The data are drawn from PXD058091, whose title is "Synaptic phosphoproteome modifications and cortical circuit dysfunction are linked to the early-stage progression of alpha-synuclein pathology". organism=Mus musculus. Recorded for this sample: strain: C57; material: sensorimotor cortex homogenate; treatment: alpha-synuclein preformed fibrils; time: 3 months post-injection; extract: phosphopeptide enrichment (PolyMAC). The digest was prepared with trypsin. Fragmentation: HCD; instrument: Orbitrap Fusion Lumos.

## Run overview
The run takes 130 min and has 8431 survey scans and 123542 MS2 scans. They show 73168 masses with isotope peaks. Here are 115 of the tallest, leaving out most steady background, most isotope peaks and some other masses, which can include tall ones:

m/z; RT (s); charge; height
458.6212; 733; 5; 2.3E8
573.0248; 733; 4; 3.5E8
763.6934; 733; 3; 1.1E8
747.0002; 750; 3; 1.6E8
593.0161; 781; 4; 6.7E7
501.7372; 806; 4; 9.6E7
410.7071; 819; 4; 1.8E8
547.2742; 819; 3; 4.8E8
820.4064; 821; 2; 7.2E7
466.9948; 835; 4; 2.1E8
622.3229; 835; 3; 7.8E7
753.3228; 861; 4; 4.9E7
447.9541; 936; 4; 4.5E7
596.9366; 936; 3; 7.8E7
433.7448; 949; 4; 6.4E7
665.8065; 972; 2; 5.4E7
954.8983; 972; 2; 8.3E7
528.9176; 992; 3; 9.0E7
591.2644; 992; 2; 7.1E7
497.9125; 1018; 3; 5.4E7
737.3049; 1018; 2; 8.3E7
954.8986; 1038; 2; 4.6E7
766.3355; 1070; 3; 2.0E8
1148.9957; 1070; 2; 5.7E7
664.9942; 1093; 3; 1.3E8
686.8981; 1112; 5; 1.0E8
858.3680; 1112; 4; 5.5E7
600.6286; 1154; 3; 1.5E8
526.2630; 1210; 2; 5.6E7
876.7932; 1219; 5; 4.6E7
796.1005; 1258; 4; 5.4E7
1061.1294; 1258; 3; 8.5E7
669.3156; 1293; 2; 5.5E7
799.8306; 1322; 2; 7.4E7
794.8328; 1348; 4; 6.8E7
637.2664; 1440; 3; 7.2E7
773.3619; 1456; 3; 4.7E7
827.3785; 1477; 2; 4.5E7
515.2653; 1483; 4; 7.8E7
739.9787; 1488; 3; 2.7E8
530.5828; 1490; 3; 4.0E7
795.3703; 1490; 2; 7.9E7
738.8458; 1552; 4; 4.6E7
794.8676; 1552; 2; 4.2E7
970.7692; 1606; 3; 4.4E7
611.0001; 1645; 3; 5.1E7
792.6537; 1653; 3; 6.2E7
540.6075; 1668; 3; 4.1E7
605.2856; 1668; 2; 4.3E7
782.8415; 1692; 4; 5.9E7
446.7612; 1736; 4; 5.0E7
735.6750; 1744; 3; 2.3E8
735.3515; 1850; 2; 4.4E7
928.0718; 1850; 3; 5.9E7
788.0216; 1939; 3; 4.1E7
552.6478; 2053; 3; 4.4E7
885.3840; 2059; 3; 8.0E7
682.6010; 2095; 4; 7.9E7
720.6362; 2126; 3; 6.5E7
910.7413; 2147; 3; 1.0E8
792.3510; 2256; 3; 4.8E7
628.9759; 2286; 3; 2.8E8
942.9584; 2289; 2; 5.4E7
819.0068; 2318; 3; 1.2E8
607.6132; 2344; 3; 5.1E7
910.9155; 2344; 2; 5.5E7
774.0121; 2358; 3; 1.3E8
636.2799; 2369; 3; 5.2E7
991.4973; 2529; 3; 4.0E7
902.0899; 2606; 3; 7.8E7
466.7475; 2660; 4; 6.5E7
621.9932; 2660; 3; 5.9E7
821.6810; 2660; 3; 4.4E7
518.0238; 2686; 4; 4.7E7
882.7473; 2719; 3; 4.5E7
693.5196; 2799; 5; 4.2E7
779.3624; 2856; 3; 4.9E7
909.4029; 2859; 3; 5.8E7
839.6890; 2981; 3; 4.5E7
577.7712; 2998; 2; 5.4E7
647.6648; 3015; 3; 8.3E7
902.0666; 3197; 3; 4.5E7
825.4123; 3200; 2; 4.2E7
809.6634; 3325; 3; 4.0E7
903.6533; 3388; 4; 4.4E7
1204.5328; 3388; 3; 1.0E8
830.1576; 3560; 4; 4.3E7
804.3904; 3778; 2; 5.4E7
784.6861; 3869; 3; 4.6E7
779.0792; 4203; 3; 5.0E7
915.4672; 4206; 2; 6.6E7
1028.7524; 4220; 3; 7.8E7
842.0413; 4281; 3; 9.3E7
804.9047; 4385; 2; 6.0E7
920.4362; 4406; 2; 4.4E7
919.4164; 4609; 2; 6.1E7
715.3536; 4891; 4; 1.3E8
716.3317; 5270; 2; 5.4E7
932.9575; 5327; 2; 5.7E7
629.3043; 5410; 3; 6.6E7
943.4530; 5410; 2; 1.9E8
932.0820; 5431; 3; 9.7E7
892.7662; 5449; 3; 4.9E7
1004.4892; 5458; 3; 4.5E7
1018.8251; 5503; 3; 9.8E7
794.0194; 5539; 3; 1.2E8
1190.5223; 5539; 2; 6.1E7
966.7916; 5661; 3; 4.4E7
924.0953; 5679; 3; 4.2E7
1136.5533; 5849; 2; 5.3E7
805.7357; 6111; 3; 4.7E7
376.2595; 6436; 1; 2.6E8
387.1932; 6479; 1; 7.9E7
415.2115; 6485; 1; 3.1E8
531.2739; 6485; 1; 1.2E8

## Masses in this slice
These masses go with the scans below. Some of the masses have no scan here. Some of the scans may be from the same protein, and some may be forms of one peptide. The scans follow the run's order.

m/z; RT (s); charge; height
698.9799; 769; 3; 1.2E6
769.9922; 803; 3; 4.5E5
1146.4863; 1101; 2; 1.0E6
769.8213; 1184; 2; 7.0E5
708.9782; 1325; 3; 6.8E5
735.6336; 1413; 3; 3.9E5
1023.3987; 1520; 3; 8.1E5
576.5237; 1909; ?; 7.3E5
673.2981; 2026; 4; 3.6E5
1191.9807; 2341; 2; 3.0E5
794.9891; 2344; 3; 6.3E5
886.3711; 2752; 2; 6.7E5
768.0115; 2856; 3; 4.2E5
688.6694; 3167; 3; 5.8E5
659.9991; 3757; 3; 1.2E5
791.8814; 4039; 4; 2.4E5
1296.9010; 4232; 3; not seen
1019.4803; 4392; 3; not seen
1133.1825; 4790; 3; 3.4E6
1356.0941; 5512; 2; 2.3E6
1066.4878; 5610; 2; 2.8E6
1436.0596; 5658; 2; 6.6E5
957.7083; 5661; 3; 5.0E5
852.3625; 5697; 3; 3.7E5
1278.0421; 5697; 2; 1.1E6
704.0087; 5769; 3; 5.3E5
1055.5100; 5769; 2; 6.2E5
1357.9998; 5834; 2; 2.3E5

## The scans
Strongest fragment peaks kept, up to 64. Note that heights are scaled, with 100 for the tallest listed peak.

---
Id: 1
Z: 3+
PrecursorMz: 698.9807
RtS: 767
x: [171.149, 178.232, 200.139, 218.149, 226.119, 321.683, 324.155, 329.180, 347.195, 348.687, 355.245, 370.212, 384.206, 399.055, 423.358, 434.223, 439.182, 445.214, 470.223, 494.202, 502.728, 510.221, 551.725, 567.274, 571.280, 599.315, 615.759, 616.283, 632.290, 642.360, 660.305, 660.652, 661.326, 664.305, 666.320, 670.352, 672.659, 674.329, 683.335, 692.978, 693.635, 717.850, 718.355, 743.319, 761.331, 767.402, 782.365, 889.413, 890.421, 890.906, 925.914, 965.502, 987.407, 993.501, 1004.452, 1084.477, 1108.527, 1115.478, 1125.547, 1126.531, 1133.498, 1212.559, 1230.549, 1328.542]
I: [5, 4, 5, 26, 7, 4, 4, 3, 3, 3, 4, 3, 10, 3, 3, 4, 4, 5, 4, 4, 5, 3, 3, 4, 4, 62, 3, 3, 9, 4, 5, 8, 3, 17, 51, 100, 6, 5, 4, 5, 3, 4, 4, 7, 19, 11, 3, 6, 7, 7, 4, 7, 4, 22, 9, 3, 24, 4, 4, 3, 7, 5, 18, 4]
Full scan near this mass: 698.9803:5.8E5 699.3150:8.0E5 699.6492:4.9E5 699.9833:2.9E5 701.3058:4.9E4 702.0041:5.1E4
Best match: VVREDAPPEDKES(+79.97)ESEAK (prob. 99%)
Assigned peaks: a2 (171.149), y2-H2O (200.139), y2 (218.149), internal PPE (324.155), y3-H2O (329.180), y3 (347.195), b3 (355.245), b7²⁺ (384.206), y4 (434.223), internal PPED (439.182), y8-H3PO4²⁺ (445.214), internal PEDK (470.223), y8²⁺ (494.202), y9-H3PO4²⁺ (502.728), y9²⁺ (551.725), internal PPEDK (567.274), b5 (599.315), y6-H3PO4 (632.290), a6 (642.360), y12-H3PO4²⁺ (664.305), prec-H3PO4³⁺ (666.320), b6 (670.352), b12-H2O²⁺ (674.329), b12²⁺ (683.335), prec-H2O³⁺ (692.978), b13-H3PO4²⁺ (717.850), b13-H3PO4²⁺ M+1 (718.355), y7-H3PO4 (761.331), b7 (767.402), b14-H3PO4²⁺ (782.365), y8-H3PO4 (889.413), b16-H3PO4²⁺ (890.421), b17-H3PO4²⁺ (925.914), a9 (965.502), y8 (987.407), b9 (993.501), y9-H3PO4 (1004.452), b10 (1108.527), y10-H3PO4 (1133.498), y11-H3PO4 (1230.549), y11 (1328.542)

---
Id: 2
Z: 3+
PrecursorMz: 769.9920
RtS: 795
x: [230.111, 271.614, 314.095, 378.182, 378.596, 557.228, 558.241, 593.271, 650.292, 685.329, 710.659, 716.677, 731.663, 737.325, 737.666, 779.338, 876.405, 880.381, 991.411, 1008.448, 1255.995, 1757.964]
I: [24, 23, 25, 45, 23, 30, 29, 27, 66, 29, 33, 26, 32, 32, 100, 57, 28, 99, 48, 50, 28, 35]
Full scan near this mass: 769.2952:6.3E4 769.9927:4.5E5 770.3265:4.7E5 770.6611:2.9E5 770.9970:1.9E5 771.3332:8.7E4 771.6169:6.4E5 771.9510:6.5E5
Best match: RS(+79.97)SEDKQEM(+15.99)LQTEGSQC(+57.02)AK (prob. 45%); RSS(+79.97)EDKQEM(+15.99)LQTEGSQC(+57.02)AK (prob. 45%)
Assigned peaks for the leading candidate: y3 (378.182), b5-H3PO4 (557.228), y5 (593.271), y6 (650.292), b6-H3PO4 (685.329), prec-H3PO4³⁺ (737.325), y7 (779.338), y8 (880.381), y9-NH3 (991.411), y9 (1008.448)

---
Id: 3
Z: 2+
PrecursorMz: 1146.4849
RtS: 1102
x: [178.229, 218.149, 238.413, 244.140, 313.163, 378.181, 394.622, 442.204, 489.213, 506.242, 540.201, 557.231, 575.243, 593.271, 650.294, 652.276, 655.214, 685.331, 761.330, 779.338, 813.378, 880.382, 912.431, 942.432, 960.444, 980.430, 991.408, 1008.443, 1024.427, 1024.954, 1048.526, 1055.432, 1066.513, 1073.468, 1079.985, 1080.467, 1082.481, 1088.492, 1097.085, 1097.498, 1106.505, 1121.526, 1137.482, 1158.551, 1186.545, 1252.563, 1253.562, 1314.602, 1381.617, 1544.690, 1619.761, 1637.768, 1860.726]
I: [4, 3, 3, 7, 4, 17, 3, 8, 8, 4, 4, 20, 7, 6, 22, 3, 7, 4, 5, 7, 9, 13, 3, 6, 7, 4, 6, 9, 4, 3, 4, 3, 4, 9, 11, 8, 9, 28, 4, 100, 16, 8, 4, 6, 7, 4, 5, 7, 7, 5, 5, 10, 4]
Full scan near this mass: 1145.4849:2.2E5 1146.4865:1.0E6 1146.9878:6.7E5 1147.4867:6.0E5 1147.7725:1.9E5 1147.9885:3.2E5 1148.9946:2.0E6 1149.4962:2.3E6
Best match: RSS(+79.97)EDKQEMLQTEGSQC(+57.02)AK (prob. 80%); RS(+79.97)SEDKQEMLQTEGSQC(+57.02)AK (prob. 20%)
Assigned peaks for the leading candidate: y2 (218.149), b2 (244.140), b3-H3PO4 (313.163), y3 (378.181), b4-H3PO4 (442.204), y4-NH3 (489.213), y4 (506.242), b5-H3PO4 (557.231), y5 (593.271), y6 (650.294), b5 (655.214), b6-H3PO4 (685.331), y7-H2O (761.330), y7 (779.338), b7-H3PO4 (813.378), y8 (880.382), b8-H3PO4 (942.432), y9-NH3 (991.408), y9 (1008.443), b9-H3PO4 (1073.468), prec-H3PO4²⁺ (1097.498), y10 (1121.526), prec-H2O²⁺ (1137.482), b10-H3PO4 (1186.545), y11 (1252.563), y11 M+1 (1253.562), b11-H3PO4 (1314.602), y12 (1381.617), b13-H3PO4 (1544.690), y14-H2O (1619.761), y14 (1637.768)

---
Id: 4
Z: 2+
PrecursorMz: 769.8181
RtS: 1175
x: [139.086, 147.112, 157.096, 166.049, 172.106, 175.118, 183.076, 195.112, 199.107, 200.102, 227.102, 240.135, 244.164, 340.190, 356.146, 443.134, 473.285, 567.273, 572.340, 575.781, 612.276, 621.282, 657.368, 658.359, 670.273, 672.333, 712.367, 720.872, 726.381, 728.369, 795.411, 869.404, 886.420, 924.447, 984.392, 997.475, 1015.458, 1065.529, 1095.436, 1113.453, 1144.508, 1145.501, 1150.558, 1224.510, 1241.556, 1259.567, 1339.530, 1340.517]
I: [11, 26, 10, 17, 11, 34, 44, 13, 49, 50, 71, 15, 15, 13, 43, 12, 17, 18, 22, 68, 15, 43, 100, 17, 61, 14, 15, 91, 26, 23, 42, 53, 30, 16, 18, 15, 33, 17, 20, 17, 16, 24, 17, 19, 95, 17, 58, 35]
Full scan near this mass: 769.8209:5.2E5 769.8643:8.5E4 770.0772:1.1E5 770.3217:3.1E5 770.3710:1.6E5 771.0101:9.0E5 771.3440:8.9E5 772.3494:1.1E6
Best match: AQPEEC(+57.02)S(+79.97)PSGLQR (prob. 99%)
Assigned peaks: a2 (172.106), y1 (175.118), b2-NH3 (183.076), internal PE-CO (199.107), b2 (200.102), internal PE (227.102), internal PEE (356.146), y4 (473.285), y11-H3PO4²⁺ (621.282), y6 (657.368), y11²⁺ (670.273), y7-H3PO4 (726.381), y8-H3PO4 (886.420), y8 (984.392), y9-H3PO4 (1015.458), y9-H2O (1095.436), y9 (1113.453), y10-H3PO4 (1144.508), y11-H3PO4 (1241.556), y11 (1339.530)

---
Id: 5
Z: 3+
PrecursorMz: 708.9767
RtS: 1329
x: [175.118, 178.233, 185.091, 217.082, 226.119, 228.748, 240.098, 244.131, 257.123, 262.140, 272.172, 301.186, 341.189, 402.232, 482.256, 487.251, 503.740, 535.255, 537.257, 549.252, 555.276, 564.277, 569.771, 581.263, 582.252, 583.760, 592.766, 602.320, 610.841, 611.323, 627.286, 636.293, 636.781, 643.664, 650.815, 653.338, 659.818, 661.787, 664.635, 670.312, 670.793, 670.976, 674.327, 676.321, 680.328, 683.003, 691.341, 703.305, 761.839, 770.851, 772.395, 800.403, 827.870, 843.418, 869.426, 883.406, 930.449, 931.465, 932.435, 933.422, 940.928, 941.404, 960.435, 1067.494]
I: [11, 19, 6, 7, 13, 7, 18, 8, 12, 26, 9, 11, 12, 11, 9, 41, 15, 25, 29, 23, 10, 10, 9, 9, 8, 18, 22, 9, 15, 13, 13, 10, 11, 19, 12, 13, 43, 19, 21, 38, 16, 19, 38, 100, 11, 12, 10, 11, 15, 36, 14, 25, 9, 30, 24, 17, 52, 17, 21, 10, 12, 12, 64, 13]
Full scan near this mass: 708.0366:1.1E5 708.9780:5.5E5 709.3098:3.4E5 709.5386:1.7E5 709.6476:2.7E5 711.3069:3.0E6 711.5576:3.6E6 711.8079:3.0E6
Best match: SPRPQSFC(+57.02)HSSSIS(+79.97)PQDK (prob. 55%); SPRPQSFC(+57.02)HSSS(+79.97)ISPQDK (prob. 30%); SPRPQSFC(+57.02)HSS(+79.97)SISPQDK (prob. 15%)
Assigned peaks for the leading candidate: b2 (185.091), internal PQ (226.119), y4²⁺ (244.131), y2 (262.140), b3 (341.189), y4 (487.251), b9²⁺ (549.252), b10-H2O²⁺ (583.760), b10²⁺ (592.766), b11-H2O²⁺ (627.286), b11²⁺ (636.293), b6 (653.338), b12-H2O²⁺ (670.793), prec-H3PO4³⁺ (676.321), prec-NH3³⁺ (703.305), b14-H3PO4²⁺ (770.851), b7 (800.403), y8-H3PO4 (843.418), b16-H3PO4²⁺ (883.406), y9-H3PO4 (930.449), a8 (932.435), b17-H3PO4²⁺ (940.928), y8 (941.404), b8 (960.435)

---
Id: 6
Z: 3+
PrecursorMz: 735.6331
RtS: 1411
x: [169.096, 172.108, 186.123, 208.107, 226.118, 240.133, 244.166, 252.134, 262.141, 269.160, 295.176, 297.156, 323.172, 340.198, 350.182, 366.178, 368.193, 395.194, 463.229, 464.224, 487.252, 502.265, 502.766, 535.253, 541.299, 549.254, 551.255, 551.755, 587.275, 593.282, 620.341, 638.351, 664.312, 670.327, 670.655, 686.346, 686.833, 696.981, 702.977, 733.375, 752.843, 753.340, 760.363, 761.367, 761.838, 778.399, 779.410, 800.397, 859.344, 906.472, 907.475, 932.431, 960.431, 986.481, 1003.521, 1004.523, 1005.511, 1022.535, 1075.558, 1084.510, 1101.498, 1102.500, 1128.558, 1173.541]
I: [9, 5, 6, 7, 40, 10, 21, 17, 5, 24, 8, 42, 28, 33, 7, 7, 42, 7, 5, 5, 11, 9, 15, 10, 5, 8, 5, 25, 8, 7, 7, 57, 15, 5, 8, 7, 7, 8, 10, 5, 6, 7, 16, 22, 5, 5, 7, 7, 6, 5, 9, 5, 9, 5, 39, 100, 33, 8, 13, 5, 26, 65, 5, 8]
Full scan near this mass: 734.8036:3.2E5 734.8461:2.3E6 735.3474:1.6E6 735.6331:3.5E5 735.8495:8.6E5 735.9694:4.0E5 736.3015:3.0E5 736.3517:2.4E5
Best match: SPRPQSFC(+57.02)HS(+79.97)SSIS(+79.97)PQDK (prob. 30%); SPRPQSFC(+57.02)HSS(+79.97)SIS(+79.97)PQDK (prob. 20%); SPRPQSFC(+57.02)HSSS(+79.97)IS(+79.97)PQDK (prob. 15%); SPRPQSFC(+57.02)HS(+79.97)S(+79.97)SISPQDK (prob. 10%); something unlisted (prob. 25%)
Assigned peaks for the leading candidate: y2 (262.141), y4 (487.252), b9²⁺ (549.254), prec-H3PO4³⁺ (702.977), b7 (800.397), b15-H3PO4²⁺ (859.344), b8 (960.431)

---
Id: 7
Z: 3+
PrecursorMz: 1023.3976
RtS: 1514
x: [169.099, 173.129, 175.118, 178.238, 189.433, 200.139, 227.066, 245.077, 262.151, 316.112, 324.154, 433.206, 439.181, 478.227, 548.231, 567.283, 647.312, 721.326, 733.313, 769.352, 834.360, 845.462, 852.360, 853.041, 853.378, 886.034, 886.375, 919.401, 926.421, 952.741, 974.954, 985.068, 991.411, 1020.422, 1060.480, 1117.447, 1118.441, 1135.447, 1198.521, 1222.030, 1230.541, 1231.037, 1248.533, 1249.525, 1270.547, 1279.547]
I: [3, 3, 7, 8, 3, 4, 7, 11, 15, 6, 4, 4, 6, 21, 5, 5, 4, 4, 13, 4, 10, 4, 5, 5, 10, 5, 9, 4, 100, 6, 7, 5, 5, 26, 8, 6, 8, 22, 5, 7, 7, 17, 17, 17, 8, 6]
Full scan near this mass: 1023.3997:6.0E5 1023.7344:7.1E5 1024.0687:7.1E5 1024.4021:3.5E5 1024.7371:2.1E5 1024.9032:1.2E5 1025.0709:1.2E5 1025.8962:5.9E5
Best match: EDAPPEDKESES(+79.97)EAKLDGETAS(+79.97)DSESR (prob. 40%); EDAPPEDKES(+79.97)ESEAKLDGETAS(+79.97)DSESR (prob. 40%); something unlisted (prob. 20%)
Assigned peaks for the leading candidate: y1 (175.118), b2-H2O (227.066), b2 (245.077), y2 (262.151), b3 (316.112), internal PPE (324.154), internal PPED (439.181), y4 (478.227), y7-H3PO4 (733.313), y8-H3PO4 (834.360), y10-H3PO4 (1020.422), y11-H3PO4 (1135.447), y12-H3PO4 (1248.533), y12-H3PO4 M+1 (1249.525), y23-H3PO4²⁺ (1279.547)

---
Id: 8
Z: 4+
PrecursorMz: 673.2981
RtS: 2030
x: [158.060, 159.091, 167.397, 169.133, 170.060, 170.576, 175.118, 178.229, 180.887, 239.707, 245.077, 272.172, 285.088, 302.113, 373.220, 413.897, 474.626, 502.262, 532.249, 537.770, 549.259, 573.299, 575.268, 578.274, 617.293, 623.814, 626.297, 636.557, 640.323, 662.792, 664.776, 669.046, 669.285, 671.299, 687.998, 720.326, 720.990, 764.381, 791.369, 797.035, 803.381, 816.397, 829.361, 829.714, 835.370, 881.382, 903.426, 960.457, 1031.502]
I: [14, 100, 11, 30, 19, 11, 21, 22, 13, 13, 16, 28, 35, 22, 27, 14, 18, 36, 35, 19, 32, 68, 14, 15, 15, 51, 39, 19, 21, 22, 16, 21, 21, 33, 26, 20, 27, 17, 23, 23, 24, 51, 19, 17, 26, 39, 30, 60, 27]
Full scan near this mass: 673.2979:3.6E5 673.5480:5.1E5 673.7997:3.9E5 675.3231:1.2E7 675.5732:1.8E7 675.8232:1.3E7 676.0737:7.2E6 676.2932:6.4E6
Best match: WDETPKTERDT(+79.97)PGHGSGWAETPR (prob. 65%); WDET(+79.97)PKTERDTPGHGSGWAETPR (prob. 30%); WDETPKT(+79.97)ERDTPGHGSGWAETPR (prob. 5%)
Assigned peaks for the leading candidate: imm W (159.091), y1 (175.118), internal DE (245.077), y2 (272.172), b2 (302.113), y3 (373.220), y4 (502.262), y10²⁺ (549.259), y5 (573.299), y12-H2O²⁺ (617.293), y12²⁺ (626.297), prec-NH3⁴⁺ (669.046), b11-H3PO4²⁺ (671.299), y19³⁺ (720.326), y15-H3PO4²⁺ (803.381), y7 (816.397), y22³⁺ (835.370), y8 (903.426), y9 (960.457)

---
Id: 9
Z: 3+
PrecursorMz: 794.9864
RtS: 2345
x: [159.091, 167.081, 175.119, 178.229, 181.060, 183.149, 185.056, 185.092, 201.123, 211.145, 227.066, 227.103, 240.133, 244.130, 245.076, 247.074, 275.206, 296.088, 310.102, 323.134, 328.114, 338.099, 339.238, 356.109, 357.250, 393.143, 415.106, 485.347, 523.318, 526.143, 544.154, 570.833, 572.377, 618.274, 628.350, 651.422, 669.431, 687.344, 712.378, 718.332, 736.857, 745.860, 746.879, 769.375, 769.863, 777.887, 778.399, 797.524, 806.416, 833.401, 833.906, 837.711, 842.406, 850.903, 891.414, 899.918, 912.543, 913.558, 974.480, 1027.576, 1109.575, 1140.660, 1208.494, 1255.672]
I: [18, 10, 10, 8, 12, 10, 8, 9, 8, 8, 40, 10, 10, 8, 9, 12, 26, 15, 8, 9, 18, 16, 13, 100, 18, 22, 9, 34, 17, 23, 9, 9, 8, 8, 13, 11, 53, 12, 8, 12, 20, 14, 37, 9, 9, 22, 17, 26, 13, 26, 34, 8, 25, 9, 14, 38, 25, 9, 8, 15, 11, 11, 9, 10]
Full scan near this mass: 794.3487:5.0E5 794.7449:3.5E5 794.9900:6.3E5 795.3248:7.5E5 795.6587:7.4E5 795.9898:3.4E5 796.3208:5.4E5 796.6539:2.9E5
Best match: (-17.03)-QDEMDES(+79.97)DDDLDDKPSPIKK (prob. 99%)
Assigned peaks: internal PS-H2O (167.081), internal PI-CO (183.149), internal PS (185.092), internal PI (211.145), b2 (227.066), internal DK (244.130), internal DE (245.076), internal MD (247.074), y2 (275.206), a3 (328.114), b3-H2O (338.099), internal PIK (339.238), b3 (356.109), y4 (485.347), y10²⁺ (570.833), y5 (572.377), y11²⁺ (628.350), y6-H2O (651.422), y6 (669.431), y14-H3PO4²⁺ (777.887), y7 (797.524), y15-H3PO4²⁺ (842.406), y16-H3PO4²⁺ (899.918), y8 (912.543), y9 (1027.576), y10 (1140.660), y11 (1255.672)

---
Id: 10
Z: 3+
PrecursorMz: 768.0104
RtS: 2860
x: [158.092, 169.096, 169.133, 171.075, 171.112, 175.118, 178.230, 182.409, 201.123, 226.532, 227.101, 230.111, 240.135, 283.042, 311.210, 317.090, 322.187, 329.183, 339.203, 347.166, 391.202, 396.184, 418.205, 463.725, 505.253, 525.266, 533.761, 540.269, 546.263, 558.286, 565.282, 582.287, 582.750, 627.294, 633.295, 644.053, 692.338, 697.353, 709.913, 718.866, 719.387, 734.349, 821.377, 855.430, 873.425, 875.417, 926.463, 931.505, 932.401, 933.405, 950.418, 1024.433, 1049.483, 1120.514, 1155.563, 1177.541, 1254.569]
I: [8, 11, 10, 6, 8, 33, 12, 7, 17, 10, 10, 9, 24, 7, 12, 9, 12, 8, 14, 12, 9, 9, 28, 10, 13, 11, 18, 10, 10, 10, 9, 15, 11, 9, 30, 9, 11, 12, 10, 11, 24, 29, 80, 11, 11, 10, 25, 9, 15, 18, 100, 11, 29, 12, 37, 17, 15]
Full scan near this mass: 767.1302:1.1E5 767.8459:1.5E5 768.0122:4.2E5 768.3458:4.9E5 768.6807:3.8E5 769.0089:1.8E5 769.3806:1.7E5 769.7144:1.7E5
Best match: KAEGATLS(+79.97)N(+0.98)ATGAVESTSQAGDR (prob. 90%)
Assigned peaks: y1-NH3 (158.092), internal AV (171.112), y1 (175.118), internal GAT (230.111), b3 (329.183), y3 (347.166), y4 (418.205), b10-H3PO4²⁺ (463.725), b6-H2O (540.269), y5 (546.263), b6 (558.286), b12-H2O²⁺ (582.750), y6 (633.295), b15-H3PO4²⁺ (692.338), y7 (734.349), y8 (821.377), b9-H3PO4 (855.430), b10-H3PO4 (926.463), y9-H2O (932.401), y9-NH3 (933.405), y9 (950.418), b10 (1024.433), y10 (1049.483), y11 (1120.514), b13-H3PO4 (1155.563), y12 (1177.541)

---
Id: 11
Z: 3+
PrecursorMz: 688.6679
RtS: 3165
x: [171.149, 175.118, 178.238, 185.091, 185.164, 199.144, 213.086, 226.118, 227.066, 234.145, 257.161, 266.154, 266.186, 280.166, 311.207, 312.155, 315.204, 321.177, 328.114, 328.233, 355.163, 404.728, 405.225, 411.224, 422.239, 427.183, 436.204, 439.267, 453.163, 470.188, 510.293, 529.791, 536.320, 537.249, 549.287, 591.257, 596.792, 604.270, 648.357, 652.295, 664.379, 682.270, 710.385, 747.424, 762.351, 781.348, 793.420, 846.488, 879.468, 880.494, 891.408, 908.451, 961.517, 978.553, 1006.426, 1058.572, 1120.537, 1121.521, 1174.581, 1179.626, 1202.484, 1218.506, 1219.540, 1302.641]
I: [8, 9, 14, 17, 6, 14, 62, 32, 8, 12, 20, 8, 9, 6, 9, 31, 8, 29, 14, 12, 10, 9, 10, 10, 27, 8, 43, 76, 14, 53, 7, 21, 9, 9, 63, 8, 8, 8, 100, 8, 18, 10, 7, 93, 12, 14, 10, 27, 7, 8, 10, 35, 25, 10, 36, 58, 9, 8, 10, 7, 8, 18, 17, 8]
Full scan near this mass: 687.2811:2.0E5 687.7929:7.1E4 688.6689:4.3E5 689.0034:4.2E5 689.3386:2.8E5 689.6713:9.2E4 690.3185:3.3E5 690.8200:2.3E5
Best match: KQS(+79.97)LPQEDPDVVVIDSSK (prob. 99%)
Assigned peaks: internal VV-CO (171.149), internal DP-CO (185.091), internal VV (199.144), internal DP (213.086), internal PQ (226.118), y2 (234.145), b2 (257.161), internal PDV (312.155), y3 (321.177), internal DPD (328.114), internal PQE (355.163), internal PDVV (411.224), internal DPDV (427.183), y4 (436.204), b4-H3PO4 (439.267), internal PQED (470.188), internal PDVVV (510.293), y10²⁺ (529.791), b5-H3PO4 (536.320), y5 (549.287), y6 (648.357), b6-H3PO4 (664.379), internal PQEDPD (682.270), y7 (747.424), b6 (762.351), b7-H3PO4 (793.420), y8 (846.488), b8-H3PO4 (908.451), y9 (961.517), b8 (1006.426), y10 (1058.572), b10-H3PO4 (1120.537), b10 (1218.506), y12 (1302.641)

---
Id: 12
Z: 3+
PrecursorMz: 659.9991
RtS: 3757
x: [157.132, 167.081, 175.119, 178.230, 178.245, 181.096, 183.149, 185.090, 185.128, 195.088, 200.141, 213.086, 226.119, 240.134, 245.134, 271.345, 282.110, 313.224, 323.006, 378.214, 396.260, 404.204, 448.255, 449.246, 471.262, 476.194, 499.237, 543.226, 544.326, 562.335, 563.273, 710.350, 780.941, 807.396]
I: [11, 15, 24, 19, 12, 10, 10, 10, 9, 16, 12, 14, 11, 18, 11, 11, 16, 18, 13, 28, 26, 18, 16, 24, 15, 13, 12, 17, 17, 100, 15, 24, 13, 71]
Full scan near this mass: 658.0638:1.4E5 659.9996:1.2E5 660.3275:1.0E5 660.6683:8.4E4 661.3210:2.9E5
Best match: not identified

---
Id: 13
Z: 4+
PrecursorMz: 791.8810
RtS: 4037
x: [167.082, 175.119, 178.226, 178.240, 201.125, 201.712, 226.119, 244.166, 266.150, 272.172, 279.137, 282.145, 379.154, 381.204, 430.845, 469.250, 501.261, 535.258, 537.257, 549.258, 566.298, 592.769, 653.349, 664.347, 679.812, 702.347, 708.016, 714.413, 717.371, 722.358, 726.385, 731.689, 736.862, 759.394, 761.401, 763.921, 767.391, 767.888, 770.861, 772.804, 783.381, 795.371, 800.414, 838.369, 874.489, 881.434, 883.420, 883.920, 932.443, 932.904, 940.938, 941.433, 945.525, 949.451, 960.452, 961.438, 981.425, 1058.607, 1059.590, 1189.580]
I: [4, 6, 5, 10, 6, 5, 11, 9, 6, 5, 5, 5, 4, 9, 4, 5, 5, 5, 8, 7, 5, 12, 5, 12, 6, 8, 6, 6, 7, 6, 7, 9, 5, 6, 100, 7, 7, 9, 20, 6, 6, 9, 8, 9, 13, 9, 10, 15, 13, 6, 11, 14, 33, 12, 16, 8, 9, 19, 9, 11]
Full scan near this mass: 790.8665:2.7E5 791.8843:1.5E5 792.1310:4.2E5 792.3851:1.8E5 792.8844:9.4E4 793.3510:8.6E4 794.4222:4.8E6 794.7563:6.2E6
Best match: SPRPQSFC(+57.02)HSSSIS(+79.97)PQDKLALPGFSTPR (prob. 85%); SPRPQSFC(+57.02)HSSS(+79.97)ISPQDKLALPGFSTPR (prob. 5%)
Assigned peaks for the leading candidate: b2-H2O (167.082), y1 (175.119), internal SI (201.125), internal PQ (226.119), y2 (272.172), y7²⁺ (381.204), b9²⁺ (549.258), b5 (566.298), b10²⁺ (592.769), b6 (653.349), y6 (664.347), b12²⁺ (679.812), y7 (761.401), y14²⁺ (763.921), prec-H3PO4⁴⁺ (767.391), b14-H3PO4²⁺ (770.861), b7-NH3 (783.381), b7 (800.414), y8 (874.489), b16-H3PO4²⁺ (883.420), b16-H3PO4²⁺ M+1 (883.920), a8 (932.443), b17-H3PO4²⁺ (940.938), b17-H3PO4²⁺ M+1 (941.433), y9 (945.525), b8 (960.452), y10 (1058.607)

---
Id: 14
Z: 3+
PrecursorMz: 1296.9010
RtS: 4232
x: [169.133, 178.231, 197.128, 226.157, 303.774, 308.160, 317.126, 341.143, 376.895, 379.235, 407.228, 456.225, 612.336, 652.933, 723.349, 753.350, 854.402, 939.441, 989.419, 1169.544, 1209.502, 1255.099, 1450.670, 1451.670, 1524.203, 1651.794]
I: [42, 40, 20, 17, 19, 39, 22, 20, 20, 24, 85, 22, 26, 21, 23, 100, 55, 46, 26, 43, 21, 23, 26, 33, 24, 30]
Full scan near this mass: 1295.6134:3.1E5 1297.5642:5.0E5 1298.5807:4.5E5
Best match: (-17.03)-QVPVMQGAGMQGASMQGGSQPGGFS(+79.97)PGQSQVTPQDHEK (prob. 55%); something unlisted (prob. 45%)
Assigned peaks: internal VP-CO (169.133), internal VP (197.128), b3 (308.160), internal MQG (317.126), internal PQD (341.143), a4 (379.235), b4 (407.228), internal PVMQ (456.225), b7 (723.349), y6 (753.350), y7 (854.402), y18-H3PO4²⁺ (939.441)

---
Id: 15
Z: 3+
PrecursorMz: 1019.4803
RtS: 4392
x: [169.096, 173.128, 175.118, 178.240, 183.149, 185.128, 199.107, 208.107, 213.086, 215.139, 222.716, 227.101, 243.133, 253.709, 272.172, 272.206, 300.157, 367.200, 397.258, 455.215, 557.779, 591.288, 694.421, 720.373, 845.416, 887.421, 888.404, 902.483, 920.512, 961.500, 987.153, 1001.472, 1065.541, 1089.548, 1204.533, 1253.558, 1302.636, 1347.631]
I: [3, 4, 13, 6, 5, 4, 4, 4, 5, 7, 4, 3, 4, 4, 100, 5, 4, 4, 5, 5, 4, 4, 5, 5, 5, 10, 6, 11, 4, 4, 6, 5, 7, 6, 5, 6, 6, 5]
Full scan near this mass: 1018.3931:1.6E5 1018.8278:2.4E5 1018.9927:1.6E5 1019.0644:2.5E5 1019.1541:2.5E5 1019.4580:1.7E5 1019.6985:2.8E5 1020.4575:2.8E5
Best match: RLNTASEDNLTSLLKQDS(+79.97)DASSELDPR via the M+1 peak (prob. 20%); RLNTASEDNLTSLLKQDSDASS(+79.97)ELDPR via the M+1 peak (prob. 20%); RLNTASEDNLTSLLKQDSDAS(+79.97)SELDPR via the M+1 peak (prob. 20%); something unlisted (prob. 40%)
Assigned peaks for the leading candidate: y1 (175.118), internal DP (213.086), internal LT (215.139), internal EL (243.133), y2 (272.172), internal ELDP (455.215), b10²⁺ (557.779), b8 (887.421), b9 (1001.472), b12 (1302.636)

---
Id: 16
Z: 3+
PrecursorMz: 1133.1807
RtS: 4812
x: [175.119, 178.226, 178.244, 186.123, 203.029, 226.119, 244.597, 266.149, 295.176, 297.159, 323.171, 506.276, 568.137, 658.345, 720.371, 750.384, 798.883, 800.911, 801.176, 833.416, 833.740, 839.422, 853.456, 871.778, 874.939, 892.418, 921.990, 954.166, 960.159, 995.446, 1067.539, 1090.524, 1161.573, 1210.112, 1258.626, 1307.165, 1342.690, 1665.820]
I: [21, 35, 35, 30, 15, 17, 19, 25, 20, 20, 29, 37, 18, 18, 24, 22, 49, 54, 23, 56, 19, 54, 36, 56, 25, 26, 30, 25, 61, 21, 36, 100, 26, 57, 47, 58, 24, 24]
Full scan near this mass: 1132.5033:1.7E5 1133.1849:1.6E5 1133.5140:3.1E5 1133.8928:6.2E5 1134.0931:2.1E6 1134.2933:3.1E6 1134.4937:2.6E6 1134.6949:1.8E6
Best match: NVGNNSFNDIMEANLPS(+79.97)PSPKPTPSSDMTVR via the M+1 peak (prob. 55%); something unlisted (prob. 45%)
Assigned peaks: y1 (175.119), a2 (186.123), y4 (506.276), y12²⁺ (658.345), y14²⁺ (750.384), y16-H3PO4²⁺ (833.416), y8 (892.418), y10 (1090.524), y16-H3PO4 (1665.820)

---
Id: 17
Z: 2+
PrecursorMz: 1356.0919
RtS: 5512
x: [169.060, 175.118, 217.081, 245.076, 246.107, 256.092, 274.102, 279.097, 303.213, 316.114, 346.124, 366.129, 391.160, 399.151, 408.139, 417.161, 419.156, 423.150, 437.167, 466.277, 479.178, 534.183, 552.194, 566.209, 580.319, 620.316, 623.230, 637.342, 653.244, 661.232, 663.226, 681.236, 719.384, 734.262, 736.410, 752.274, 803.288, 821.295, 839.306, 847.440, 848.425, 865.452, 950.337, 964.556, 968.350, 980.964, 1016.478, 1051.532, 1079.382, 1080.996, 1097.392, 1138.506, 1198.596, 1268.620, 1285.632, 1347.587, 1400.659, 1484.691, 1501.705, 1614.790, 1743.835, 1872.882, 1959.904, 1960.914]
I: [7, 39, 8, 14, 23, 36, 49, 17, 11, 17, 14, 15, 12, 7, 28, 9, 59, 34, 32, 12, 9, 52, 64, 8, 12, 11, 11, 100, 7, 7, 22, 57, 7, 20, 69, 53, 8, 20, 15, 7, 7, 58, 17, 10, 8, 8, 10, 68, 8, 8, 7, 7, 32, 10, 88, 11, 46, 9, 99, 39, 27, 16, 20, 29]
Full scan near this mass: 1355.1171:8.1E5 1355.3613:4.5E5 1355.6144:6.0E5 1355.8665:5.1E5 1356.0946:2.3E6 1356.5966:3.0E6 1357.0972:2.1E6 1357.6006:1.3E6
Best match: (+42.01)-SGSYDEASEEITDSFWEVGNYKR (prob. 99%)
Assigned peaks: b2-H2O (169.060), y1 (175.118), internal SE (217.081), internal DE (245.076), a3 (246.107), b3-H2O (256.092), b3 (274.102), internal YD (279.097), y2 (303.213), internal DEA (316.114), internal SEE (346.124), internal SYD (366.129), internal YDE (408.139), internal EASE (417.161), b4-H2O (419.156), internal GSYD (423.150), b4 (437.167), y3 (466.277), internal YDEA (479.178), b5-H2O (534.183), b5 (552.194), y4 (580.319), y5-NH3 (620.316), y5 (637.342), a6 (653.244), b6-H2O (663.226), b6 (681.236), y6-NH3 (719.384), b7-H2O (734.262), y6 (736.410), b7 (752.274), b8-H2O (821.295), b8 (839.306), y7-H2O (847.440), y7-NH3 (848.425), y7 (865.452), b9-H2O (950.337), b9 (968.350), y8 (1051.532), b10-H2O (1079.382), b10 (1097.392), y9 (1198.596), y10 (1285.632), prec-NH3²⁺ (1347.587), y11 (1400.659), y12-NH3 (1484.691), y12 (1501.705), y13 (1614.790), y14 (1743.835), y15 (1872.882), y16 (1959.904), y16 M+1 (1960.914)

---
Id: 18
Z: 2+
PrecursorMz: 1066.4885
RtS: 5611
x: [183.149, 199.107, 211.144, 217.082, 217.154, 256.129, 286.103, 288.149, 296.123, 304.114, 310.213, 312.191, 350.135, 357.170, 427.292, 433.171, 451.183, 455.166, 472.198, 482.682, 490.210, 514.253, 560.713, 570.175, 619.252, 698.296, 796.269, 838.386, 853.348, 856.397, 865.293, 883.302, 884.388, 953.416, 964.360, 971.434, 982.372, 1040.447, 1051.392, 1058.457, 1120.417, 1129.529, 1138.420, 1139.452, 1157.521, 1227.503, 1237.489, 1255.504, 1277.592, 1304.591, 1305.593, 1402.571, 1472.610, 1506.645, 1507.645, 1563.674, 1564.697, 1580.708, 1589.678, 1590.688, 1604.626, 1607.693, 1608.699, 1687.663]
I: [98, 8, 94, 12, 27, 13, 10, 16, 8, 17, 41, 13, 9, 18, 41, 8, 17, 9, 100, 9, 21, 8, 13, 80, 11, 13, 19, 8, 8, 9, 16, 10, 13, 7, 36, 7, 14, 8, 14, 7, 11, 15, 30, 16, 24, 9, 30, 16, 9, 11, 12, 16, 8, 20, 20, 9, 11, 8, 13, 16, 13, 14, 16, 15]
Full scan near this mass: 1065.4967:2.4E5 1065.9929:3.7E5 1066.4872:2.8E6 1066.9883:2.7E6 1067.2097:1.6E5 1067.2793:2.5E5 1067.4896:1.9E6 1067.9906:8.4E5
Best match: RMS(+79.97)DPESVSSVFSDTPIVV (prob. 99%)
Assigned peaks: internal PI-CO (183.149), internal TP (199.107), internal PI (211.144), internal ES (217.082), y2 (217.154), internal SDT-H2O (286.103), b2 (288.149), internal SDT (304.114), internal PIV (310.213), internal TPI (312.191), internal FSD (350.135), b3-H3PO4 (357.170), y4 (427.292), internal FSDT (451.183), b4-H3PO4 (472.198), b4 (570.175), b11-H2O²⁺ (619.252), b6-H3PO4 (698.296), b6 (796.269), b15²⁺ (853.348), b7-H2O (865.293), b7 (883.302), b8-H3PO4 (884.388), b8-H2O (964.360), b9-H3PO4 (971.434), b8 (982.372), b9-H2O (1051.392), b10-H3PO4 (1058.457), b10-H2O (1138.420), b11-H3PO4 (1157.521), a11 (1227.503), b11-H2O (1237.489), b11 (1255.504), b12-H3PO4 (1304.591), b12-H3PO4 M+1 (1305.593), b12 (1402.571), b14-H3PO4 (1506.645), b14-H3PO4 M+1 (1507.645), b14 (1604.626), b15-H3PO4 (1607.693), b15-H3PO4 M+1 (1608.699), b15-H2O (1687.663)

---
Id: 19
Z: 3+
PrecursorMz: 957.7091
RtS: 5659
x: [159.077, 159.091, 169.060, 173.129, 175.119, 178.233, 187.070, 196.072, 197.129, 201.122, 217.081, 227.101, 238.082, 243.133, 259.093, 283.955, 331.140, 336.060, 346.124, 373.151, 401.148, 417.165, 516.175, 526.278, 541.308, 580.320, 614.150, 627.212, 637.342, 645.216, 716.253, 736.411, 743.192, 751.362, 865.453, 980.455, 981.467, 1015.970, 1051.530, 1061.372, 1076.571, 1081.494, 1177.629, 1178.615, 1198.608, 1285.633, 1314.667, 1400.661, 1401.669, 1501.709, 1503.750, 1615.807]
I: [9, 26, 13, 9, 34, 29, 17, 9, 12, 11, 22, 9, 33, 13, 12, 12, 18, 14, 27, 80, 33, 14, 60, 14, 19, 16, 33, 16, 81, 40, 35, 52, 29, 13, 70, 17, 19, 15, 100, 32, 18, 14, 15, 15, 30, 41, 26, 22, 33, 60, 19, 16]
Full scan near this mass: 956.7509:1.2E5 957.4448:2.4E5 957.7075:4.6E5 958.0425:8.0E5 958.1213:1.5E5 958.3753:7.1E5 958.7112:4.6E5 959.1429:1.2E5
Against scan 17, this peptide measures about 159.94 Da heavier. Shared peaks include that scan's y5, y6, y7, y8, y9, y10, y11 and y12.
Best match: (+42.01)-S(+79.97)GS(+79.97)YDEASEEITDSFWEVGNYKR (prob. 85%); (+42.01)-S(+79.97)GSY(+79.97)DEASEEITDSFWEVGNYKR (prob. 10%); (+42.01)-SGS(+79.97)Y(+79.97)DEASEEITDSFWEVGNYKR (prob. 5%)
Assigned peaks for the leading candidate: internal AS (159.077), imm W (159.091), b2-H3PO4 (169.060), y1 (175.119), internal SE (217.081), internal EI (243.133), internal EE (259.093), b3-H3PO4 (336.060), internal SEE (346.124), internal EASE (417.165), y4 (580.320), b5-H3PO4 (614.150), y5 (637.342), y6 (736.411), b6-H3PO4 (743.192), y12²⁺ (751.362), y7 (865.453), y16²⁺ (980.455), y17²⁺ (1015.970), y8 (1051.530), y9 (1198.608), y10 (1285.633), y11 (1400.661), y11 M+1 (1401.669), y12 (1501.709)

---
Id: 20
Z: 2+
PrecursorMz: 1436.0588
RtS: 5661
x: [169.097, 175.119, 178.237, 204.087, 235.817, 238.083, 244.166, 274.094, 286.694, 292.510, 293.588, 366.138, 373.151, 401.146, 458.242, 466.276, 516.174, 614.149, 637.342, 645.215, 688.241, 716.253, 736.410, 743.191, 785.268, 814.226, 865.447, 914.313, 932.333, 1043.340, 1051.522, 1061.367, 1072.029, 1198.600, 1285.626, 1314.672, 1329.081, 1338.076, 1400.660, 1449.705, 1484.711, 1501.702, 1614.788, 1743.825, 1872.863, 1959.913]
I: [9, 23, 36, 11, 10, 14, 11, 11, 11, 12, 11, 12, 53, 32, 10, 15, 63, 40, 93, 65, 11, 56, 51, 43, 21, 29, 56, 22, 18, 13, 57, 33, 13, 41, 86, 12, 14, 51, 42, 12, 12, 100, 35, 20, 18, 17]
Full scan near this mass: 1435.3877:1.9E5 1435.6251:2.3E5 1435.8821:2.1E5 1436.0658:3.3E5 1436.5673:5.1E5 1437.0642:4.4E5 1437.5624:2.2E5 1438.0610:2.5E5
Best match: (+42.01)-S(+79.97)GS(+79.97)YDEASEEITDSFWEVGNYKR (prob. 35%); (+42.01)-SGS(+79.97)Y(+79.97)DEASEEITDSFWEVGNYKR (prob. 35%); (+42.01)-S(+79.97)GSY(+79.97)DEASEEITDSFWEVGNYKR (prob. 25%)
Assigned peaks for the leading candidate: y1 (175.119), y3 (466.276), b5-H3PO4 (614.149), y5 (637.342), y6 (736.410), b6-H3PO4 (743.191), b7-H3PO4 (814.226), y7 (865.447), y8 (1051.522), y9 (1198.600), y10 (1285.626), y11 (1400.660), y12 (1501.702), y13 (1614.788), y14 (1743.825), y15 (1872.863), y16 (1959.913)

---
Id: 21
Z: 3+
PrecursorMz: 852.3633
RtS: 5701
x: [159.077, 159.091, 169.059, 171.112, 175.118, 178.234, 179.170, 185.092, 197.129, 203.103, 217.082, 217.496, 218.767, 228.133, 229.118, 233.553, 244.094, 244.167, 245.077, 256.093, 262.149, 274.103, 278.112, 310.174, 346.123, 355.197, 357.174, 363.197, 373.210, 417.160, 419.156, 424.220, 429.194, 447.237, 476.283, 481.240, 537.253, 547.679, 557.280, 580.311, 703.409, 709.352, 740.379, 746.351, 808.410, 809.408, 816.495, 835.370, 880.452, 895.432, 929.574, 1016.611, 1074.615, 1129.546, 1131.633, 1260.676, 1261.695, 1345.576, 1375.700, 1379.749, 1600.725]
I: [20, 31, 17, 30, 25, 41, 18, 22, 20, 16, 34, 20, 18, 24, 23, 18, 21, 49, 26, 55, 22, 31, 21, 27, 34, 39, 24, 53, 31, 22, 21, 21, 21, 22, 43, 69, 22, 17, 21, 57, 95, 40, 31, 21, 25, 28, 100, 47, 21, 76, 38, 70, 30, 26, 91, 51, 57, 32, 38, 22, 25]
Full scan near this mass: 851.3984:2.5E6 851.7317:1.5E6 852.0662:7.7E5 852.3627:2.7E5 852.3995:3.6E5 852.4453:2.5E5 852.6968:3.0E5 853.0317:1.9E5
Relative to scan 17, the neutral mass is about 156.10 Da lighter. The peaks in common include scan 17's b3. Moved by the same mass: that scan's y3 to 310.174 (y2 here), y4 to 424.220 (y3 here), y5 to 481.240 (y4 here), y6 to 580.311 (y5 here), y7 to 709.352 (y6 here).
Best match: (+42.01)-SGSYDEASEEITDSFWEVGNYK (prob. 90%)
Assigned peaks: a2 (159.077), imm W (159.091), b2-H2O (169.059), b3-H2O (256.093), b3 (274.103), y2 (310.174), internal SEE (346.123), internal EASE (417.160), b4-H2O (419.156), y3 (424.220), y4 (481.240), y5 (580.311), y6 (709.352), y7 (895.432)

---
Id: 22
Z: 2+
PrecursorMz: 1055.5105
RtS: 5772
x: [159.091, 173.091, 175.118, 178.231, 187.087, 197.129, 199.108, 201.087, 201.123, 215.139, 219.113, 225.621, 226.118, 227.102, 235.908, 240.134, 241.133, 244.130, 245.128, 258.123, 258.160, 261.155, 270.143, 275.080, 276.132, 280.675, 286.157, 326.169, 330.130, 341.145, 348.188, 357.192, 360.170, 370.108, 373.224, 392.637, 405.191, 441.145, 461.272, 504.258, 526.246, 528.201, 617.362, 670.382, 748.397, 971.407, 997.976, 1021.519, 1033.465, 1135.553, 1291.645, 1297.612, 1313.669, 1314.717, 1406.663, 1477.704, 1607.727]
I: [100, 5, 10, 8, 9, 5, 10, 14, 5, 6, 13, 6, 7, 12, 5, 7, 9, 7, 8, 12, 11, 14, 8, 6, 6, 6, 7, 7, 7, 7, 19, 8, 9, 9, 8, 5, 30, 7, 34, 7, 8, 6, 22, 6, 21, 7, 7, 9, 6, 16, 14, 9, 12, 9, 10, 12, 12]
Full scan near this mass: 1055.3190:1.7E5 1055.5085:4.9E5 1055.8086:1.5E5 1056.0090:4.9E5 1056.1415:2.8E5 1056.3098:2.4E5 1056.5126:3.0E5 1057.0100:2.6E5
Best match: FAWVEADGVNC(+57.02)IMGVLSNK (prob. 99%)
Assigned peaks: imm W (159.091), internal EA-CO (173.091), internal EA (201.087), internal LS (201.123), b2 (219.113), y2-NH3 (244.130), internal AW (258.123), internal WV-CO (258.160), y2 (261.155), internal NC(+57.02) (275.080), internal WV (286.157), y3 (348.188), internal AWV (357.192), b3 (405.191), y4 (461.272), b4 (504.258), y6 (617.362), y7 (748.397), y9 (1021.519), y10 (1135.553), y12 (1291.645), y13 (1406.663), y14 (1477.704)

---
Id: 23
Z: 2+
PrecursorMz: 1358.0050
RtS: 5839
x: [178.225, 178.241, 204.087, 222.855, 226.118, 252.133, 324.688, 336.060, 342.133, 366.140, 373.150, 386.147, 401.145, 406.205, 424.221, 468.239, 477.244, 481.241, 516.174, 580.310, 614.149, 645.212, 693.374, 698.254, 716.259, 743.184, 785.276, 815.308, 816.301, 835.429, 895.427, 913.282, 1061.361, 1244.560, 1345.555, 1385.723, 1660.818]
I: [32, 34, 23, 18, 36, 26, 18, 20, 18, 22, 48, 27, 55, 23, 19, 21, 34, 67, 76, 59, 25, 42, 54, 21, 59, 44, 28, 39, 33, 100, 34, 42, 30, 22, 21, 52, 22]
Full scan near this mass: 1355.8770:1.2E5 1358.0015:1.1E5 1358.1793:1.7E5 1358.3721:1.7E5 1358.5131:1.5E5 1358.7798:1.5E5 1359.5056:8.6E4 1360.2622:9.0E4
Against scan 19, the neutral mass is about 156.11 Da lighter. Moved by the same mass: that scan's y4 to 424.221 (y3 here), y5 to 481.241 (y4 here), y6 to 580.310 (y5 here), y8 to 895.427 (y7 here), y11 to 1244.560 (y10 here).
Best match: (+42.01)-S(+79.97)GS(+79.97)YDEASEEITDSFWEVGNYK (prob. 75%); (+42.01)-S(+79.97)GSY(+79.97)DEASEEITDSFWEVGNYK (prob. 10%)
Assigned peaks for the leading candidate: b3-H3PO4 (336.060), y3 (424.221), y4 (481.241), y5 (580.310), b5-H3PO4 (614.149), y7 (895.427), y10 (1244.560)

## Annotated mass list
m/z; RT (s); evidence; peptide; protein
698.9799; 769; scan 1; VVREDAPPEDKES(+79.97)ESEAK; Cds2
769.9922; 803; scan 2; RS(+79.97)SEDKQEM(+15.99)LQTEGSQC(+57.02)AK (site uncertain); Atp6v1h
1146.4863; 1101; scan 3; RSS(+79.97)EDKQEMLQTEGSQC(+57.02)AK (site uncertain); Atp6v1h
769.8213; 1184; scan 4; AQPEEC(+57.02)S(+79.97)PSGLQR; Kcnh7
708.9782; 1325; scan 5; SPRPQSFC(+57.02)HSSSIS(+79.97)PQDK (site uncertain); Asap1
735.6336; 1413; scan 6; SPRPQSFC(+57.02)HS(+79.97)SSIS(+79.97)PQDK (only a guess); Asap1, if the peptide is right
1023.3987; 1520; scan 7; EDAPPEDKESES(+79.97)EAKLDGETAS(+79.97)DSESR (only a guess); Cds2, if the peptide is right
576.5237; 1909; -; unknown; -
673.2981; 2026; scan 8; WDETPKTERDT(+79.97)PGHGSGWAETPR (site uncertain); Sf3b1
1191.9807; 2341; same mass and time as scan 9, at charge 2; (-17.03)-QDEMDES(+79.97)DDDLDDKPSPIKK; Asap1
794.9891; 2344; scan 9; (-17.03)-QDEMDES(+79.97)DDDLDDKPSPIKK; Asap1
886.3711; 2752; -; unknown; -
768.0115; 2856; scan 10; KAEGATLS(+79.97)N(+0.98)ATGAVESTSQAGDR; Pacsin1
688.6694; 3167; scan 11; KQS(+79.97)LPQEDPDVVVIDSSK; Kcnh7
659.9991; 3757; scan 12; unknown; -
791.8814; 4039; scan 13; SPRPQSFC(+57.02)HSSSIS(+79.97)PQDKLALPGFSTPR (site uncertain); Asap1
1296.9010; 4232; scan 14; (-17.03)-QVPVMQGAGMQGASMQGGSQPGGFS(+79.97)PGQSQVTPQDHEK (uncertain); Cstf2, if the peptide is right
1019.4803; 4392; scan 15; RLNTASEDNLTSLLKQDS(+79.97)DASSELDPR via the M+1 peak (only a guess); Kcnh7, if the peptide is right
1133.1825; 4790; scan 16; NVGNNSFNDIMEANLPS(+79.97)PSPKPTPSSDMTVR via the M+1 peak (uncertain); Asap1, if the peptide is right
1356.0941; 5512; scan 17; (+42.01)-SGSYDEASEEITDSFWEVGNYKR; Pacsin1
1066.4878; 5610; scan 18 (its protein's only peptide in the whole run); RMS(+79.97)DPESVSSVFSDTPIVV; Amigo1 (rests on one peptide)
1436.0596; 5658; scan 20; (+42.01)-S(+79.97)GS(+79.97)YDEASEEITDSFWEVGNYKR (site uncertain); Pacsin1
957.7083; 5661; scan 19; (+42.01)-S(+79.97)GS(+79.97)YDEASEEITDSFWEVGNYKR (site uncertain); Pacsin1
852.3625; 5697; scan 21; (+42.01)-SGSYDEASEEITDSFWEVGNYK; Pacsin1
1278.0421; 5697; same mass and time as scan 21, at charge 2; (+42.01)-SGSYDEASEEITDSFWEVGNYK; Pacsin1
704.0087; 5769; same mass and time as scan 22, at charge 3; FAWVEADGVNC(+57.02)IMGVLSNK; Atp6v1h
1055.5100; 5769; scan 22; FAWVEADGVNC(+57.02)IMGVLSNK; Atp6v1h
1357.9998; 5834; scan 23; (+42.01)-S(+79.97)GS(+79.97)YDEASEEITDSFWEVGNYK (site uncertain); Pacsin1

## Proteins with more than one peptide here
- Scans 2, 3 and 22: 2 peptides of V-type proton ATPase subunit H (Atp6v1h, Q8BVE3). These scans cover residues 57-75 and 216-234 of its 483 residues.
- Scans 4 and 11: 2 peptides of Voltage-gated inwardly rectifying potassium channel KCNH7 (Kcnh7, Q9ER47). These scans cover residues 172-189 and 1001-1013 of its 1195 residues. Scan 15 may belong here too.
- Scans 5, 9 and 13: 3 peptides of Arf-GAP with SH3 domain, ANK repeat and PH domain-containing protein 1 (Asap1, Q9QWY8). These scans cover residues 726-745 and 748-775 of its 1147 residues. Scans 6 and 16 may belong here too.
- Scans 10, 17, 19, 20, 21 and 23: 3 peptides of Protein kinase C and casein kinase substrate in neurons protein 1 (Pacsin1, Q61644). These scans cover residues 2-24 and 319-341 of its 441 residues.